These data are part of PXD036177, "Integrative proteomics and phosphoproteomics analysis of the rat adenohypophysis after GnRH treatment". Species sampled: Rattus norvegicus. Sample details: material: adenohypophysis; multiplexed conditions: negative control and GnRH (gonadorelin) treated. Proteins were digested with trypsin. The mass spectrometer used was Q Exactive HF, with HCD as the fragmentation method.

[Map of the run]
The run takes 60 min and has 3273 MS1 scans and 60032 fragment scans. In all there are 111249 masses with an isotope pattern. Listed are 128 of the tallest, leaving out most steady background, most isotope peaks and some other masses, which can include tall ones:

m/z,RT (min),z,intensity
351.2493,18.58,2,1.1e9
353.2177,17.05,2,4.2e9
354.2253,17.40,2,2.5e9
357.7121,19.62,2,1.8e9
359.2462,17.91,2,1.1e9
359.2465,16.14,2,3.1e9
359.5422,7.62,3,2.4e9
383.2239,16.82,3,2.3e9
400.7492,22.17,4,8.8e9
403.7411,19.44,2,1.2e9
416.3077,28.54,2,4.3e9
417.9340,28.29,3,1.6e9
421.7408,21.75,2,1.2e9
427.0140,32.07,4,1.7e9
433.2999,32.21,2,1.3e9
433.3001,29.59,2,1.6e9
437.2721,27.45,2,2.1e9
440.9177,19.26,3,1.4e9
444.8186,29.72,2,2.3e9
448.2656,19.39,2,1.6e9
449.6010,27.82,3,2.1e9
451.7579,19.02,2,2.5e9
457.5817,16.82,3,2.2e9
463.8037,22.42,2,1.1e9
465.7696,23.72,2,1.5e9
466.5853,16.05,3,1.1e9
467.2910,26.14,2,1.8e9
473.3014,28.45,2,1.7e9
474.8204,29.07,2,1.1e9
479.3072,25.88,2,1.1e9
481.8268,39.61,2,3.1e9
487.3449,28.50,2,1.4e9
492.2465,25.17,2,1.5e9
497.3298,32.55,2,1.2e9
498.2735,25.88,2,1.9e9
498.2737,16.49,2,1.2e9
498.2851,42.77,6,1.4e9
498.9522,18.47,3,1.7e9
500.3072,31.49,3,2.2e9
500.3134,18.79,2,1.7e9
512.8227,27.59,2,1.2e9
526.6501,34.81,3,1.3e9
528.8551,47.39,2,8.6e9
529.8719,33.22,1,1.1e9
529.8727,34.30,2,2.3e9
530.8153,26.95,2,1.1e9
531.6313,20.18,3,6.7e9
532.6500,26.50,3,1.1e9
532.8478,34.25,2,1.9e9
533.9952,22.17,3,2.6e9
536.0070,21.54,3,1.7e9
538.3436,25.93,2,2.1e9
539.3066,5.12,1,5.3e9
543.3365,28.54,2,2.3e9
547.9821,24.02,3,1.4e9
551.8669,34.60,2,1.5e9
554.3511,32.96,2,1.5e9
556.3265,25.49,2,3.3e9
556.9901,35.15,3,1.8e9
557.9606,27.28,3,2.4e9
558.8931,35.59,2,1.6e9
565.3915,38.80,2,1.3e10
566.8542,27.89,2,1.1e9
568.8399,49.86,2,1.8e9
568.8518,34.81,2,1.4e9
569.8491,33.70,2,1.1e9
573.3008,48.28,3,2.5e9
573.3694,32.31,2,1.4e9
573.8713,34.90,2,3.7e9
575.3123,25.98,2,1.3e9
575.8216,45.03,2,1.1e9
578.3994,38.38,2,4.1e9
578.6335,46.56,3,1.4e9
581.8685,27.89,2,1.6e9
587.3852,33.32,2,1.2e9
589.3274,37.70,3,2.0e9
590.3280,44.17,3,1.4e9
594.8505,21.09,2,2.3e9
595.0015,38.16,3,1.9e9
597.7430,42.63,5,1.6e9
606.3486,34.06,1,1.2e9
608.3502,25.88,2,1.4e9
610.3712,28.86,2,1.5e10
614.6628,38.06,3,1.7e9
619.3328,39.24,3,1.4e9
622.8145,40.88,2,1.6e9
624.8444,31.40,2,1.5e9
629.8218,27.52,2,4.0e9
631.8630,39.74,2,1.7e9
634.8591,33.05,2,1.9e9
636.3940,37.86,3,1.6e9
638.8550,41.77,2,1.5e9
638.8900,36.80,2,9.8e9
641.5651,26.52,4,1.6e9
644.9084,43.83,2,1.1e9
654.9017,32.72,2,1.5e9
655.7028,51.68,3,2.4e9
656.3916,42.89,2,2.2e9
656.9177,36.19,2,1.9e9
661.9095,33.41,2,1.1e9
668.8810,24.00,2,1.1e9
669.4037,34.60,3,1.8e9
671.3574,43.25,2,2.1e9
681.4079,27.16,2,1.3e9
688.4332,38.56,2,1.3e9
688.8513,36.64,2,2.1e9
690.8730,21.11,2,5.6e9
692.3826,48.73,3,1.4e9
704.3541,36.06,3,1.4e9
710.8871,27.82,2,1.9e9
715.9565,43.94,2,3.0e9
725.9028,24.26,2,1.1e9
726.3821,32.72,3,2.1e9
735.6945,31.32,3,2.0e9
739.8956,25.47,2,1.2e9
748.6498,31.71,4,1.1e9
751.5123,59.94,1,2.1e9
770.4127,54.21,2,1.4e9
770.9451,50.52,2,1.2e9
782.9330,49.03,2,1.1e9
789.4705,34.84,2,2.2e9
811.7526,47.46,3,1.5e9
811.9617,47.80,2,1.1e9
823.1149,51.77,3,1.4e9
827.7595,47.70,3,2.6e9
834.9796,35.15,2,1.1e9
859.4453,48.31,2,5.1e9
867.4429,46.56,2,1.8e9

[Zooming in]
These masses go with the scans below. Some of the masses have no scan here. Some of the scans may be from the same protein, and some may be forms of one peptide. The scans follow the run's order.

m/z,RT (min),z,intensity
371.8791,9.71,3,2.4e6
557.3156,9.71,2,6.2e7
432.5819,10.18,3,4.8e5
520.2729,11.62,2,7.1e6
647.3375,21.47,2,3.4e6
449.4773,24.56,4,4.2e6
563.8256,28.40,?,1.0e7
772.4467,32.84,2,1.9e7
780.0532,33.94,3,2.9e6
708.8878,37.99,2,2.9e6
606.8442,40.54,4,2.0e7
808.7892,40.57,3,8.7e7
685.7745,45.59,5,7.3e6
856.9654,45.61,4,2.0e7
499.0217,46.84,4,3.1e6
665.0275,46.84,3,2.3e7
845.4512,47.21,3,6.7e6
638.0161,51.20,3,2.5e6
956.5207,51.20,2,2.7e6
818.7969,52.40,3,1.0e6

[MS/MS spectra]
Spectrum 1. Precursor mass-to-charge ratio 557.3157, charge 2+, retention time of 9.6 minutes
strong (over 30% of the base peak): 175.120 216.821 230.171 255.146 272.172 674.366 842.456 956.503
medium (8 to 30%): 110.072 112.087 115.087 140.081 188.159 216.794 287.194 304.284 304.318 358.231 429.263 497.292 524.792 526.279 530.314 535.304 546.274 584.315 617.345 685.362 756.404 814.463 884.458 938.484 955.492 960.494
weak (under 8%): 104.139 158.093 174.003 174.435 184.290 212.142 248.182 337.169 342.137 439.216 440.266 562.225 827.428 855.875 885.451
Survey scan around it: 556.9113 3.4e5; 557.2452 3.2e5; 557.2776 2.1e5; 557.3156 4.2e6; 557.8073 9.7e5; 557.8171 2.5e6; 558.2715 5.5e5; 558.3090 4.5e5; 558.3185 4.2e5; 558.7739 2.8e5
Fragment assignments: y2-NH3 255.146; b8 842.456; b6 674.366; tag ion 230.171; y1 175.120; y2 272.172; a8 814.463; imm(R-NH3) 112.087; b2 358.231; b5 617.345; b4 530.314; y7 685.362; b1 287.194; y8 756.404; b3 429.263; y5 497.292; y6 584.315; y4 440.266; y9 827.428; y1-NH3 158.093
Candidate peptides:
#1 [+229.1629]-GAATSGPAPR - 99%
From: N-acylneuraminate cytidylyltransferase (Cmas, P69060)

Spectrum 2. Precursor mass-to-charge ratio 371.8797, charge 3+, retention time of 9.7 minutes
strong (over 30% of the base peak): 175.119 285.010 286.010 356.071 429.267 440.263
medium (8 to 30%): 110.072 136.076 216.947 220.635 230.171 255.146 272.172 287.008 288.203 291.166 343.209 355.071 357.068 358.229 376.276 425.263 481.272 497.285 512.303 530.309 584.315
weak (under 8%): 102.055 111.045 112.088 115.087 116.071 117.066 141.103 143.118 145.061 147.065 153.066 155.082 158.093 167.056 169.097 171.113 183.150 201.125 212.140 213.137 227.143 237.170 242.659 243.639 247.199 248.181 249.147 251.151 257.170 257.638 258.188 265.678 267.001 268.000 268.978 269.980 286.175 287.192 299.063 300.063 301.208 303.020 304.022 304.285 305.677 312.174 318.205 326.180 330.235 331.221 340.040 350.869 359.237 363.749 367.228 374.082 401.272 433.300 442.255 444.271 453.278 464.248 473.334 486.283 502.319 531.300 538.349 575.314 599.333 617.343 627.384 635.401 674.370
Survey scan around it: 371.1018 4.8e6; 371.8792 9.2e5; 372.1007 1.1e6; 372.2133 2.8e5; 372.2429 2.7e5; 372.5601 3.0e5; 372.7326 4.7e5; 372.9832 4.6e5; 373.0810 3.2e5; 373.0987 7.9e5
The same neutral mass as scan 1, in a different charge state and at about the same time. The peaks in common include scan 1's b4, b5, b6, y1, y2, y4, y5 and y6.
Fragment assignments: b3 429.267; y4 440.263; y1 175.119; b2 358.229; y4(2+) 220.635; y5 497.285; y2 272.172; tag ion 230.171; y3 343.209; y6 584.315; y2-NH3 255.146; b4-H2O 512.303; b4 530.309; a3 401.272; a2 330.235; y1-NH3 158.093; imm(R-NH3) 112.088; b1 287.192; b5 617.343; a4 502.319; b6 674.370; b5-H2O 599.333; y5(2+) 249.147; y3-NH3 326.180
Candidate peptides:
#1 [+229.1629]-GAATSGPAPR - 99%
From: N-acylneuraminate cytidylyltransferase (Cmas, P69060)

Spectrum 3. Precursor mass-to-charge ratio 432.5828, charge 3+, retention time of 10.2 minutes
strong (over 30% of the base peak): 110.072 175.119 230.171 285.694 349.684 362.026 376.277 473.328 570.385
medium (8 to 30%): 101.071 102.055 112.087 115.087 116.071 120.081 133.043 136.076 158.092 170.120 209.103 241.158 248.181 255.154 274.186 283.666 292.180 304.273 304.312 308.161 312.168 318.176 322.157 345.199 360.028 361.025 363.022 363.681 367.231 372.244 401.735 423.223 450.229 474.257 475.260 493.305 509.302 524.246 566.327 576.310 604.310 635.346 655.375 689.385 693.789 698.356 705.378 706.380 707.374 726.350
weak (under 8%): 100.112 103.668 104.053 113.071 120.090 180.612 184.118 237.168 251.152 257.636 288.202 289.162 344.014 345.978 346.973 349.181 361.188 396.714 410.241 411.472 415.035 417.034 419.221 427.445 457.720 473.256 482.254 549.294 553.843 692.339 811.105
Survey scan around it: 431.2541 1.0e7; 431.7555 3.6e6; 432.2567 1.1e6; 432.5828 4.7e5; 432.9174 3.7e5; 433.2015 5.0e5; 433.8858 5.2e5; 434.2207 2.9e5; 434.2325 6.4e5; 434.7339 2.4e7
Fragment assignments: y2 473.328; imm(H) 110.072; tag ion 230.171; y1 376.277; y3(2+) 285.694; y3 570.385; b2 372.244; b3(2+) 255.154; b4(2+) 283.666; imm(C(cam)) 133.043; a5 698.356; b4 566.327; b5 726.350; b3 509.302; b5(2+) 363.681; y2(2+) 237.168
Candidate peptides:
#1 [+229.1629]-AAHGC[+57.0215]PPK[+229.1629] - 99%
From: Sentrin-specific protease 7 (Senp7, D3ZF42)

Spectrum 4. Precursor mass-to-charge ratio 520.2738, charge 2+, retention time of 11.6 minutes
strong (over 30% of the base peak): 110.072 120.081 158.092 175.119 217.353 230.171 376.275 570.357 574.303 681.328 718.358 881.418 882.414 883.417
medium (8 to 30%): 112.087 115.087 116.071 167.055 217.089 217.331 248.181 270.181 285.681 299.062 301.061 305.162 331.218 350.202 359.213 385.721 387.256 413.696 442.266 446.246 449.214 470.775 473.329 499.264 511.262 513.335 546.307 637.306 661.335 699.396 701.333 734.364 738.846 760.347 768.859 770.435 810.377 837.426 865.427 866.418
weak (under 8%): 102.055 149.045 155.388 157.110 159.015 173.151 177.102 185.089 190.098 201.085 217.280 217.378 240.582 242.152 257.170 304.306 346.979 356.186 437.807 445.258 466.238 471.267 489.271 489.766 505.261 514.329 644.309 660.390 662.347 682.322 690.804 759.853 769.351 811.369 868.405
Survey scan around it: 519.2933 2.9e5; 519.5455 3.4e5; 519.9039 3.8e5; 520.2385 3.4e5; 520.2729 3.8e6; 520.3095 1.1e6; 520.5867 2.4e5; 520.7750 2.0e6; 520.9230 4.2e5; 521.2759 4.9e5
Fragment assignments: y1 175.119; imm(F) 120.081; b5 718.358; tag ion 230.171; b3 574.303; y1-NH3 158.092; y6 681.328; prec-H2O(2+) 511.262; b6 865.427; a6 837.426; b4 661.335; imm(R-NH3) 112.087; y2-NH3 305.162; b2 446.246; b1 359.213; a3 546.307; b5-NH3 701.333; a1 331.218; y4-NH3 449.214; y1-H2O 157.110; y4 466.238; b4-NH3 644.309; imm(E) 102.055
Candidate peptides:
#1 [+229.1629]-ESQSGFR - 90%
From: HECT domain E3 ubiquitin protein ligase 4 (Hectd4, A0A8I5ZZM0)

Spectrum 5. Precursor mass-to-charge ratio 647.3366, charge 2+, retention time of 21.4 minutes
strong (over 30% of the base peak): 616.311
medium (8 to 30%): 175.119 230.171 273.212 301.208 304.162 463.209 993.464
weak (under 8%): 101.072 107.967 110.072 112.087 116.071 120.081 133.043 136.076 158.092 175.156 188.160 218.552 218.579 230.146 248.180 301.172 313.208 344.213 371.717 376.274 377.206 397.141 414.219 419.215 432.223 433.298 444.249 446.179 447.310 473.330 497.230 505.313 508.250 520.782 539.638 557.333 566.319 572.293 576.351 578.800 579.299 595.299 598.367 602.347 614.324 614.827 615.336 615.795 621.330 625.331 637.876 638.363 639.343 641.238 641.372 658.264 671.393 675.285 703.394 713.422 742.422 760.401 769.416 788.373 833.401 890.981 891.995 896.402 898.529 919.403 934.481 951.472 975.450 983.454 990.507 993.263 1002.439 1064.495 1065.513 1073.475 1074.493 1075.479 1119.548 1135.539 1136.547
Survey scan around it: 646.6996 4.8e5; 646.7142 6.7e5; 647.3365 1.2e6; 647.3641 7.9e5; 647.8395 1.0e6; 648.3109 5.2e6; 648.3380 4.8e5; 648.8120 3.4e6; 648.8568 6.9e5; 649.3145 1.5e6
Fragment assignments: tag ion 230.171; b1 301.208; y9 993.464; y1 175.119; a1 273.212; y2 304.162; y6-NH3 675.285; b8 990.507; b9 1119.548; b4 602.347; imm(R-NH3) 112.087; b5 703.394; y8 896.402; y1-NH3 158.092; b6-H2O 742.422; y9(2+) 497.230; y9-H2O 975.450; imm(F) 120.081
Candidate peptides:
#1 [+229.1629]-APGFTGTEER - 75%
#2 something unlisted - 25%
From: Transforming, acidic coiled-coil containing protein 2 (Tacc2, A0A0G2K598), if the peptide is right

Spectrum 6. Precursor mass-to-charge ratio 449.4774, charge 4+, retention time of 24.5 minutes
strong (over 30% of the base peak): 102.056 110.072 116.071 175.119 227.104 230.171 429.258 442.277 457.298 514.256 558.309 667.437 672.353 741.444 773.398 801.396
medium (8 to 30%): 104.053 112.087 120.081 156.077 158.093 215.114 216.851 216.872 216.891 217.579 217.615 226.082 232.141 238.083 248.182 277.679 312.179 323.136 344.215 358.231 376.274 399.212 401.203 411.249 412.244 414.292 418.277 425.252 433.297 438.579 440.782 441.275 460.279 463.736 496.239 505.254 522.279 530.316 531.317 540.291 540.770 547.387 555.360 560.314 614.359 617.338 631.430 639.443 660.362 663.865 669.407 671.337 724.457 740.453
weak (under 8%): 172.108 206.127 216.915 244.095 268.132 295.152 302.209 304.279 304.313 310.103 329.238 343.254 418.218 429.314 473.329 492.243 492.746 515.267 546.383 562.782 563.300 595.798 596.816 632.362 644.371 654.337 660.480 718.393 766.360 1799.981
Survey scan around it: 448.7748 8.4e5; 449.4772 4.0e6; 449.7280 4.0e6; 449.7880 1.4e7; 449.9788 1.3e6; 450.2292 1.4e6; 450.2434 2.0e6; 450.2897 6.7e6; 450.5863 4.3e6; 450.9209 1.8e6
Fragment assignments: y1 175.119; imm(H) 110.072; tag ion 230.171; imm(E) 102.056; b7(2+) 514.256; y2 312.179; y4 540.291; y3 411.249; b6(2+) 463.736; y1-NH3 158.093; b7-H2O(2+) 505.254; b4 660.362; imm(R-NH3) 112.087; b5(2+) 399.212; imm(M) 104.053; y5 671.337; y4-H2O 522.279; b2 414.292; b1 343.254; a4 632.362; b8(2+) 562.782; y2-NH3 295.152; y3(2+) 206.127
Candidate peptides:
#1 [+229.1629]-LAMDHETPMEVHR - 99%
From: E3 ubiquitin-protein ligase (Dtx3l, D3Z8X6)

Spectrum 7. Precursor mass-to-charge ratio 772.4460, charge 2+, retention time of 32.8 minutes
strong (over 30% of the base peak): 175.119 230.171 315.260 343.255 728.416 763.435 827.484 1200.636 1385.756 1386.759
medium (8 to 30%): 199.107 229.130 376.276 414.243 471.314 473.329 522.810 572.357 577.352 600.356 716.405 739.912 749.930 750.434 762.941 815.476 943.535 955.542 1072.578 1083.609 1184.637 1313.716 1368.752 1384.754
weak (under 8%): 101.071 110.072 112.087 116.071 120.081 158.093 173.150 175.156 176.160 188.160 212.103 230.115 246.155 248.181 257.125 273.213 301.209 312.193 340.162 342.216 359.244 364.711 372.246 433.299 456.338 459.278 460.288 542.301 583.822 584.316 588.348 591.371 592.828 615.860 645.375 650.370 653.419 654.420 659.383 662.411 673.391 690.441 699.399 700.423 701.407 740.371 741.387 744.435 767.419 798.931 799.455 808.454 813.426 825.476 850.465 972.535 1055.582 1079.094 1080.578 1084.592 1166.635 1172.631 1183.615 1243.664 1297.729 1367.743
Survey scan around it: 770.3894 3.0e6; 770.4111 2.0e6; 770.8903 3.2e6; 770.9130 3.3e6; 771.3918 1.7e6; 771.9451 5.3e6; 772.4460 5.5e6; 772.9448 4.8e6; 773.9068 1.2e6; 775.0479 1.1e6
Fragment assignments: tag ion 230.171; b1 343.255; y1 175.119; y10 1200.636; prec-NH3(2+) 763.435; a1 315.260; b4 728.416; b5 827.484; b6 955.542; b2 471.314; b3 600.356; y8 943.535; prec-H2O(2+) 762.941; y9 1072.578; a3 572.357; y6 716.405; y7 815.476; y2-NH3 229.130; b7 1083.609; imm(Q) 101.071; a4 700.423; y1-NH3 158.093; y4 460.288; y5 588.348; y10-NH3 1183.615; y2 246.155; imm(R-NH3) 112.087; int(QQ) 257.125; y3-NH3 342.216; int(QT-H2O) 212.103; b9 1297.729; b8-H2O 1166.635; y3 359.244; int(QT) 230.115
Candidate peptides:
#1 [+229.1629]-IQEQVQQTLAR selected as M+1 - 90%
From: Isoform 2 of Plakophilin-2 (Pkp2, F1M7L9-2) (or a close relative)

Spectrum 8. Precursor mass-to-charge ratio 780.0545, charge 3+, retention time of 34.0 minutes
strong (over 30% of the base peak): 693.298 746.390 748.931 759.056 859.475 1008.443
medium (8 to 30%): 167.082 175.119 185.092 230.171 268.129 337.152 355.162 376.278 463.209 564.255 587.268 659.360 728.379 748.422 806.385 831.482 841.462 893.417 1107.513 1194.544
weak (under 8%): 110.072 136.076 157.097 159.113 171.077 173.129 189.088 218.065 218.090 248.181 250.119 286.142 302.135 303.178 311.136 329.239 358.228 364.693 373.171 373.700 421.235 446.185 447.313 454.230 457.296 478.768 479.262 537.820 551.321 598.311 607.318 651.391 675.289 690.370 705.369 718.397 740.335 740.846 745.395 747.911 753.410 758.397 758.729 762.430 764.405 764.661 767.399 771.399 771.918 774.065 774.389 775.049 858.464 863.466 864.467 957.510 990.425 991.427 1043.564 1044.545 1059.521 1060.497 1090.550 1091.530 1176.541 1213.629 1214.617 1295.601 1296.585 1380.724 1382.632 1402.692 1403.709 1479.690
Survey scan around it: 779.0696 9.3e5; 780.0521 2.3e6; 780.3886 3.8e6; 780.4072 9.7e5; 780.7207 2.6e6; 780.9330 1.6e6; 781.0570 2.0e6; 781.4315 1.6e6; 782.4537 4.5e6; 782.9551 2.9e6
Fragment assignments: b6 859.475; y8 1008.443; b5 746.390; y5 693.298; y7 893.417; y4 564.255; tag ion 230.171; b4 659.360; int(PST-H2O) 268.129; b5-H2O 728.379; a6 831.482; y6 806.385; b6-H2O 841.462; y9 1107.513; y10 1194.544; y1 175.119; int(PS) 185.092; y3 463.209; int(PSTSVD) 587.268; int(PS-H2O) 167.082; y13 1479.690; b8 1043.564; b10-H2O 1213.629; int(PS-CO) 157.097; y11 1295.601; b2 457.296; y12 1382.632; int(PST) 286.142; b1 329.239; b10-NH3 1214.617; y8-NH3 991.427; y5-H2O 675.289; y8-H2O 990.425; y2 303.178; int(SVD) 302.135; int(ST-H2O) 171.077; int(ST) 189.088; y3-NH3 446.185; y10-H2O 1176.541; int(PSTS) 373.171; a5 718.397
Candidate peptides:
#1 [+229.1629]-VQSDSLPSTSVDSIETC[+57.0215]QR - 99%
From: Sentrin-specific protease 7 (Senp7, D3ZF42)

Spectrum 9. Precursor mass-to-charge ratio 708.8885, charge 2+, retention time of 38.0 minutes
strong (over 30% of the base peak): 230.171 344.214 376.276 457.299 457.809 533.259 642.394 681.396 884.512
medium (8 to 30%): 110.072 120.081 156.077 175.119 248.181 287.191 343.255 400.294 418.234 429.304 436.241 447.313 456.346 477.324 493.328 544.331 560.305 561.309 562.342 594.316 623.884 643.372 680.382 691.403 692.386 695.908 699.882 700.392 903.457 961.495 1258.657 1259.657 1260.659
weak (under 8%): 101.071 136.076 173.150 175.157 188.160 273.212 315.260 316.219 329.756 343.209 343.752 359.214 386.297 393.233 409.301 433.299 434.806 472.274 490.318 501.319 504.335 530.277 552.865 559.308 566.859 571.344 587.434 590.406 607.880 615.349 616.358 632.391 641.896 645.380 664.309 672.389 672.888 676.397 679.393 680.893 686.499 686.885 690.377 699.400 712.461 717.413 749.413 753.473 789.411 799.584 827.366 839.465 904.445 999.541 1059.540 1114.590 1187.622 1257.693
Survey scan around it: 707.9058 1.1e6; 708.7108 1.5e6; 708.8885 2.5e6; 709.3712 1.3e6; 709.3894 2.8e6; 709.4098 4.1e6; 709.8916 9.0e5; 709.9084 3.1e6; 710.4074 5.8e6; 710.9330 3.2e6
Fragment assignments: tag ion 230.171; b3 533.259; y5 884.512; y1 376.276; y2 477.324; prec-H2O(2+) 699.882; b1 287.191; b2 418.234; imm(Y) 136.076; y6 999.541; y4 753.473; y3 590.406; b5 827.366
Candidate peptides:
#1 [+229.1629]-GMN[+0.9840]MYLTK[+229.1629] - 99%
From: Aminopeptidase (Npepps, F1M9V7)

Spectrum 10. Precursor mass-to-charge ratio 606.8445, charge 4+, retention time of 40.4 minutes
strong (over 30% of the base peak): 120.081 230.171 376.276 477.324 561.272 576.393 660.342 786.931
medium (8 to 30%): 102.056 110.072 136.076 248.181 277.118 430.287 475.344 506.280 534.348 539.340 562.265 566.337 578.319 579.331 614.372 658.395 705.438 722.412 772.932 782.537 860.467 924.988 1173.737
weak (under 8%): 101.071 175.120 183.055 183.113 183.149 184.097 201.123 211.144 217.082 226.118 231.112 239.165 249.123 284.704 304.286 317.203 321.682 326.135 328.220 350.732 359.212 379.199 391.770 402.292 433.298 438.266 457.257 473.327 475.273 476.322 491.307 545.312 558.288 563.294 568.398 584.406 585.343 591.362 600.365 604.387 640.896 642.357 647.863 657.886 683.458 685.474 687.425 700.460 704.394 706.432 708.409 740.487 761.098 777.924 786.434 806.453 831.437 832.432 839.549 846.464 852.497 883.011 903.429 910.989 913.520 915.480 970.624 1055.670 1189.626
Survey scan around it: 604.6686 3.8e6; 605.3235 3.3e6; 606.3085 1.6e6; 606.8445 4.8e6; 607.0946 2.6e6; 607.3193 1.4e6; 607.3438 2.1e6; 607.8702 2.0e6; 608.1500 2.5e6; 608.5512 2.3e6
Fragment assignments: y2 477.324; y1 376.276; b10(2+) 786.931; b3 561.272; imm(F) 120.081; b4 660.342; y3 576.393; tag ion 230.171; b12(2+) 924.988; b7(2+) 614.372; b11(2+) 860.467; b9(2+) 722.412; y4 705.438; imm(E) 102.056; int(EF) 277.118; y4-H2O 687.425; int(VT) 201.123; int(EF-CO) 249.123; b1 359.212; y11(2+) 883.011; int(PLK[+229.1629]SEE) 913.520; int(SE) 217.082; y5 852.497; int(PL-CO) 183.149; b10-H2O(2+) 777.924; int(VT-H2O) 183.113; b8(2+) 657.886; y2(2+) 239.165; int(PL) 211.144
Candidate peptides:
#1 [+229.1629]-ESDVPLK[+229.1629]SEEFEVTK[+229.1629] - 99%
From: Myeloid-derived growth factor (Mydgf, A0A8I5ZTQ0)

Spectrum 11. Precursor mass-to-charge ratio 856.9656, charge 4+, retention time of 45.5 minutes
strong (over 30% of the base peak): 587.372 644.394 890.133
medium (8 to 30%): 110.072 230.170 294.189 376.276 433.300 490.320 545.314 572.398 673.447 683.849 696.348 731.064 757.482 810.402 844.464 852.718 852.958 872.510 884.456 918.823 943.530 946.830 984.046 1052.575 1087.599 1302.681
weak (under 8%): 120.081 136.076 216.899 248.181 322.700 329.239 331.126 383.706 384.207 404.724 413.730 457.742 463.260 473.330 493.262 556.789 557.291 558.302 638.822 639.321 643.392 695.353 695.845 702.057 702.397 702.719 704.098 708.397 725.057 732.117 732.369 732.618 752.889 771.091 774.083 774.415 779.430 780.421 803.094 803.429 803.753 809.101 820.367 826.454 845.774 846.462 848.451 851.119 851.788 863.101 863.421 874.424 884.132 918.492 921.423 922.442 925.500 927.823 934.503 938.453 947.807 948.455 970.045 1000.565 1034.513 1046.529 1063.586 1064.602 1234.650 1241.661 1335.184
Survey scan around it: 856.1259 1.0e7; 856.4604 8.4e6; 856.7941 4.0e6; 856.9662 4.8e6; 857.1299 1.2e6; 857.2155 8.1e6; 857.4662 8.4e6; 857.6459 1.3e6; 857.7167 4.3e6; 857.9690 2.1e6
Fragment assignments: y5 644.394; y4 587.372; b23(3+) 890.133; b17(2+) 984.046; y6 757.482; imm(H) 110.072; y4(2+) 294.189; y1 376.276; b3 545.314; b10 1302.681; b7 943.530; y7 872.510; b25(3+) 946.830; b18(2+) 1052.575; tag ion 230.170; y3 490.320; b19(3+) 731.064; b6 844.464; prec-NH3(4+) 852.718; y9 1087.599; y2 433.300; b16(2+) 934.503; b18(3+) iso1 702.397; b24(3+) 927.823; b12(2+) 779.430; b22(3+) 851.788; y5(2+) 322.700; b1 329.239; b6-H2O 826.454; b21(3+) 809.101; b18(3+) 702.057; y22(2+) 1241.661; y19(3+) 708.397; int(SQD) 331.126; y8 1000.565; imm(F) 120.081; y10 1234.650; y15-H2O(2+) 848.451; b16-H2O(2+) 925.500
Candidate peptides:
#1 [+229.1629]-VSEPTTVPFDVRPGGVVHSFSQDIGPGGK[+229.1629] - 99%
From: Myeloid-derived growth factor (Mydgf, A0A8I5ZTQ0)

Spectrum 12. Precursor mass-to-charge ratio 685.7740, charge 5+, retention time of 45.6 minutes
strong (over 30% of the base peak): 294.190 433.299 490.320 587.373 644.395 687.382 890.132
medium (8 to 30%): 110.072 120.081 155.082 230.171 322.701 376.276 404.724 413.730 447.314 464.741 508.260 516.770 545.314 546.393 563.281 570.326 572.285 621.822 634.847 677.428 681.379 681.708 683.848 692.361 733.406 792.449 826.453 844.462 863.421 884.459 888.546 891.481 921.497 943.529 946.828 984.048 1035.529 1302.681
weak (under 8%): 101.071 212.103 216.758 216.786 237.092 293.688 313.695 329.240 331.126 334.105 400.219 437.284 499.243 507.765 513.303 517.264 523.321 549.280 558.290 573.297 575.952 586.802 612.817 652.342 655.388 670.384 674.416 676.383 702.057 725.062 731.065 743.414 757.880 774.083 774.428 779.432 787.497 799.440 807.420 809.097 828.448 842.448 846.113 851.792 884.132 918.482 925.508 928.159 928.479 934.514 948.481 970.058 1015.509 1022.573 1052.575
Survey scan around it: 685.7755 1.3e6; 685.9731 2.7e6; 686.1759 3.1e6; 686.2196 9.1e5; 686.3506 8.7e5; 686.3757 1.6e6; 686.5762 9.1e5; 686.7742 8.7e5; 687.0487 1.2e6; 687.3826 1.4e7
Same neutral mass as scan 11, in a different charge state and at about the same time. Recurring here: scan 11's b25(3+), y1, y2, y3, y4, y4(2+), y5 and y5(2+).
Fragment assignments: y3 490.320; y4(2+) 294.190; b23(3+) 890.132; y4 587.373; y5 644.395; y2 433.299; y5(2+) 322.701; y1 376.276; imm(H) 110.072; b3 545.314; int(PG) 155.082; tag ion 230.171; b17(2+) 984.048; b6 844.462; b6-H2O 826.453; b7 943.529; b10 1302.681; b25(3+) 946.828; imm(F) 120.081; b18(2+) 1052.575; int(PGG) 212.103; b19(3+) 731.065; b12(2+) 779.432; imm(Q) 101.071; b1 329.240; y11-H2O(2+) 652.342; b16(2+) 934.514; b5 743.414; b18(3+) 702.057; b21(3+) 809.097; b22(3+) 851.792; b8-H2O 1022.573; int(SQD) 331.126
Candidate peptides:
#1 [+229.1629]-VSEPTTVPFDVRPGGVVHSFSQDIGPGGK[+229.1629] - 99%
From: Myeloid-derived growth factor (Mydgf, A0A8I5ZTQ0)

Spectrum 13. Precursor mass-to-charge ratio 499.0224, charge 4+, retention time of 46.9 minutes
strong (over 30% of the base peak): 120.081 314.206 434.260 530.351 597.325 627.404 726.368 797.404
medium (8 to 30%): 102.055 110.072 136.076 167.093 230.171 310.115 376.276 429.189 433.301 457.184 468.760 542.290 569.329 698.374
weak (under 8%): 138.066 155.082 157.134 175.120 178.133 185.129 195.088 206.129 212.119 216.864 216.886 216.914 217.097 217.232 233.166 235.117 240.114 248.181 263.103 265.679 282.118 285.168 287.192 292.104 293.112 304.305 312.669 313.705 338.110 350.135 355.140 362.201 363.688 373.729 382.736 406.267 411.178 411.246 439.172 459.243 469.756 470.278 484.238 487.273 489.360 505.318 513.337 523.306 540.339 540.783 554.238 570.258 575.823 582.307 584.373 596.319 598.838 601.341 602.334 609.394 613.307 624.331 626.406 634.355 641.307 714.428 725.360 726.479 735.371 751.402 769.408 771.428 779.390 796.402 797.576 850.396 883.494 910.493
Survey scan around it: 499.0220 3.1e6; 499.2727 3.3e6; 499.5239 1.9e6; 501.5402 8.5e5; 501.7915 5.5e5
Fragment assignments: y4 627.404; b4 726.368; b5 797.404; b3 597.325; y3 530.351; y4(2+) 314.206; b2 434.260; imm(F) 120.081; y8(2+) 542.290; imm(H) 110.072; imm(Y) 136.076; imm(E) 102.055; int(FDGH) 457.184; int(DGH) 310.115; y1 376.276; y7(2+) 468.760; a4 698.374; a3 569.329; int(GH-CO) 167.093; tag ion 230.171; y2 433.301; y9(2+) 598.838; y3(2+) 265.679; a2 406.267; int(GH) 195.088; int(AL-CO) 157.134; a5 769.408; y10(2+) 634.355; y6(2+) 411.246; b6 910.493; b1 287.192; y5(2+) 382.736; int(FD) 263.103; int(AL) 185.129; b5-H2O 779.390; int(YE) 293.112; int(PG) 155.082; y4-H2O 609.394
Candidate peptides:
#1 [+229.1629]-GFYEALFDGHPPGK[+229.1629] - 99%
From: Isoform 2 of Elongation factor 1-delta (Eef1d, Q68FR9-2) (or a close relative)

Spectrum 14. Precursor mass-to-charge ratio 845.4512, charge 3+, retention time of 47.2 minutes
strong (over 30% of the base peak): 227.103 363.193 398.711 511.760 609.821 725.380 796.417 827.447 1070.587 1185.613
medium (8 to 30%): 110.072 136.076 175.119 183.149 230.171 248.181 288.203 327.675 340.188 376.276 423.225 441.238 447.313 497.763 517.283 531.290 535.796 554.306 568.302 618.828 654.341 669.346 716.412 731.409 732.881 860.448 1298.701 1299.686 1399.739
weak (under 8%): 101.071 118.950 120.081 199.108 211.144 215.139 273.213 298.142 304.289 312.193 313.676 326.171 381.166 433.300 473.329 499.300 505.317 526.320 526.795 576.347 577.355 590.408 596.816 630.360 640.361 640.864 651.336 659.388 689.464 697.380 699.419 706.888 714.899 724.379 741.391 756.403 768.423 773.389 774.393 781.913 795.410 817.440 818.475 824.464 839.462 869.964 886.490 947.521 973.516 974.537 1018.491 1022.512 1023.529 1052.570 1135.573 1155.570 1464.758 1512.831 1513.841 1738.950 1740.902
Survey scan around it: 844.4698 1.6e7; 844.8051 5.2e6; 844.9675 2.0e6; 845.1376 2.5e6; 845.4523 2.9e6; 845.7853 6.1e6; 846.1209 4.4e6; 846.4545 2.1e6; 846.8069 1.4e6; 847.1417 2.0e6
Fragment assignments: y10 1070.587; b6 796.417; b8(2+) 511.760; b5 725.380; b6(2+) 398.711; b10-H2O(2+) 609.821; y11 1185.613; int(PE) 227.103; b5(2+) 363.193; b4(2+) 327.675; int(PEI) 340.188; b3 517.283; imm(H) 110.072; b12(2+) 732.881; y13 1399.739; y7 731.409; b9(2+) 568.302; tag ion 230.171; y8 860.448; int(PEITLD) 669.346; b4 654.341; y12 1298.701; y5 531.290; y1 175.119; int(PEIT) 441.238; y10(2+) 535.796; int(PL-CO) 183.149; y2 288.203; b10(2+) 618.828; a6 768.423; y6 630.360; b12 1464.758; int(PE-CO) 199.108; int(PL) 211.144; b8 1022.512; y14 iso1 1513.841; y10-H2O 1052.570; int(APE) 298.142; y14 1512.831; y10-H2O(2+) 526.795; int(IT) 215.139; int(LDP) 326.171; a5 697.380; y16(2+) 869.964
Candidate peptides:
#1 [+229.1629]-TADHAAPEITLDPLETVGGEIR - 99%
From: HECT domain E3 ubiquitin protein ligase 4 (Hectd4, A0A8I5ZZM0)

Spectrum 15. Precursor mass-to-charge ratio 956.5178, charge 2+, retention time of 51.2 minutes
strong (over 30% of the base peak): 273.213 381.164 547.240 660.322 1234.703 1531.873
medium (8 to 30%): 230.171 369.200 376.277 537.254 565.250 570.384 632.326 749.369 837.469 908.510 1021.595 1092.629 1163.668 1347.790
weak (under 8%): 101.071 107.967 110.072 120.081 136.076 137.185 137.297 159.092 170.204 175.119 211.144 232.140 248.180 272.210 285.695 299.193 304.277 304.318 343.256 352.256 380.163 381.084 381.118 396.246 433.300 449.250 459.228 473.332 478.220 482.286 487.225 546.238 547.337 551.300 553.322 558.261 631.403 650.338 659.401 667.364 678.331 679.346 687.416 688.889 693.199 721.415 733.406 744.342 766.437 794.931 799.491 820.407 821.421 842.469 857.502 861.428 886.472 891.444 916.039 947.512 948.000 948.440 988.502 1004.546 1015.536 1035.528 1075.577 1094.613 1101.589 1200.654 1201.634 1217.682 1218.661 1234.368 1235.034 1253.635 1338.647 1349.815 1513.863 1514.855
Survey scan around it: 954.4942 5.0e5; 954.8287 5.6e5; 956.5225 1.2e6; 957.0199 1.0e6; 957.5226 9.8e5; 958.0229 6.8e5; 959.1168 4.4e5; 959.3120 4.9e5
Fragment assignments: b1 381.164; y13 1234.703; b3-H2O 547.240; b4-H2O 660.322; y16 1531.873; y12 1163.668; y9 908.510; y11 1092.629; b3 565.250; y10 1021.595; a3 537.254; tag ion 230.171; y14 1347.790; b5 749.369; y8 837.469; y3 369.200; y2 232.140; y6 667.364; b6 820.407; y7 766.437; b4 678.331; b7 891.444; b2 478.220; y6-NH3 650.338; y1 175.119; y13-NH3 1217.682; prec-H2O(2+) 947.512; prec-NH3(2+) 948.000; y4 482.286; b9 1075.577; y5 553.322; y16-NH3 1514.855; y16-H2O 1513.863; imm(H) 110.072
Candidate peptides:
#1 [+229.1629]-C[+47.9847]PSIAAAIAAVNALHGR - 90%
From: RNA-binding protein 39 (Rbm39, Q5BJP4)

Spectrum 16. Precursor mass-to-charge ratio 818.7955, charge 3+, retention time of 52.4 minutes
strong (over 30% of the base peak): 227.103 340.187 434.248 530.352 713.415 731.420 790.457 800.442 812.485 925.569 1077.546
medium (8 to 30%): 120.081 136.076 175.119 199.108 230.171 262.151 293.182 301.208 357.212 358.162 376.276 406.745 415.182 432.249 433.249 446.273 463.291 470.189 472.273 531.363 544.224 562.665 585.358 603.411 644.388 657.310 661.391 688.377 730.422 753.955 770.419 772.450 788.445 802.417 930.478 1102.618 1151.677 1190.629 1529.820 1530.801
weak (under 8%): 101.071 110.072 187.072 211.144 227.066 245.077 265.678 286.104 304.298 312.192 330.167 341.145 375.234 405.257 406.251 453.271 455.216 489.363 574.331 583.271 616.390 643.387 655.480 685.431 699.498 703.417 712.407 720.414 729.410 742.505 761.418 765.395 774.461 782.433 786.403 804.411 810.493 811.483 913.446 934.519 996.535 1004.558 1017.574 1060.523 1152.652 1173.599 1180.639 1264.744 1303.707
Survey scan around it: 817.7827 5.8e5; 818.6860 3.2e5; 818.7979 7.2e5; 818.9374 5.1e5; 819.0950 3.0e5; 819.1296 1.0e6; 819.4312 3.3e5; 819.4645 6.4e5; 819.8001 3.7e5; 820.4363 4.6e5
Fragment assignments: b6 925.569; b5 812.485; b4 713.415; int(LPE) 340.187; y9 1077.546; y7 802.417; y8 930.478; y13 1529.820; imm(F) 120.081; tag ion 230.171; y2 262.151; y1 175.119; b2 472.273; y10 1190.629; b3 585.358; y4 446.273; y6 688.377; b8 1151.677; y3 375.234; y9-NH3 1060.523; y8-NH3 913.446; imm(Q) 101.071; b9 1264.744; int(LPEL) 453.271; y11 1303.707; y5 574.331; y10-NH3 1173.599
Candidate peptides:
#1 [+229.1629]-NQLQVLPELLFQNNQALSR - 99%
From: Slit homolog 1 protein (Slit1, O88279)

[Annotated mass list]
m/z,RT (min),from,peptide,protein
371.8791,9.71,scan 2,[+229.1629]-GAATSGPAPR,Cmas
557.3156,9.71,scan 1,[+229.1629]-GAATSGPAPR,Cmas
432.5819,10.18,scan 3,[+229.1629]-AAHGC[+57.0215]PPK[+229.1629],Senp7
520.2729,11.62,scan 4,[+229.1629]-ESQSGFR,Hectd4
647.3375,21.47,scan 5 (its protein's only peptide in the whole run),[+229.1629]-APGFTGTEER (uncertain),"Tacc2, if the peptide is right (rests on one peptide)"
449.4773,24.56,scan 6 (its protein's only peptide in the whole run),[+229.1629]-LAMDHETPMEVHR,Dtx3l (rests on one peptide)
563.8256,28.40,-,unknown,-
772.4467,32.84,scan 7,[+229.1629]-IQEQVQQTLAR selected as M+1,Pkp2 (or a close relative)
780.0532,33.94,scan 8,[+229.1629]-VQSDSLPSTSVDSIETC[+57.0215]QR,Senp7
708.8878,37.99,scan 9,[+229.1629]-GMN[+0.9840]MYLTK[+229.1629],Npepps
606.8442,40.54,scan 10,[+229.1629]-ESDVPLK[+229.1629]SEEFEVTK[+229.1629],Mydgf
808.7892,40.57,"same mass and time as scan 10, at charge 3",[+229.1629]-ESDVPLK[+229.1629]SEEFEVTK[+229.1629],Mydgf
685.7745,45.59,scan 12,[+229.1629]-VSEPTTVPFDVRPGGVVHSFSQDIGPGGK[+229.1629],Mydgf
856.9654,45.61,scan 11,[+229.1629]-VSEPTTVPFDVRPGGVVHSFSQDIGPGGK[+229.1629],Mydgf
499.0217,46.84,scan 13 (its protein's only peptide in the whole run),[+229.1629]-GFYEALFDGHPPGK[+229.1629],Eef1d (or a close relative) (rests on one peptide)
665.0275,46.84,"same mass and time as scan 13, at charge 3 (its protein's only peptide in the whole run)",[+229.1629]-GFYEALFDGHPPGK[+229.1629],Eef1d (or a close relative) (rests on one peptide)
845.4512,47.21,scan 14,[+229.1629]-TADHAAPEITLDPLETVGGEIR,Hectd4
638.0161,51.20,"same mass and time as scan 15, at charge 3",[+229.1629]-C[+47.9847]PSIAAAIAAVNALHGR,Rbm39
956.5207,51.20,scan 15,[+229.1629]-C[+47.9847]PSIAAAIAAVNALHGR,Rbm39
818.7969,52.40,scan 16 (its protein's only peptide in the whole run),[+229.1629]-NQLQVLPELLFQNNQALSR,Slit1 (rests on one peptide)

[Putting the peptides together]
- Scans 3 and 8: 2 peptides of Sentrin-specific protease 7 (Senp7, D3ZF42). These scans cover residues 77-84 and 124-142 of its 1037 residues.
- Scans 4 and 14: 2 peptides of HECT domain E3 ubiquitin protein ligase 4 (Hectd4, A0A8I5ZZM0). These scans cover residues 3110-3116 and 4089-4110 of its 4506 residues.
- Scans 10, 11 and 12: 2 peptides of Myeloid-derived growth factor (Mydgf, A0A8I5ZTQ0). These scans cover residues 25-53 and 124-138 of its 166 residues.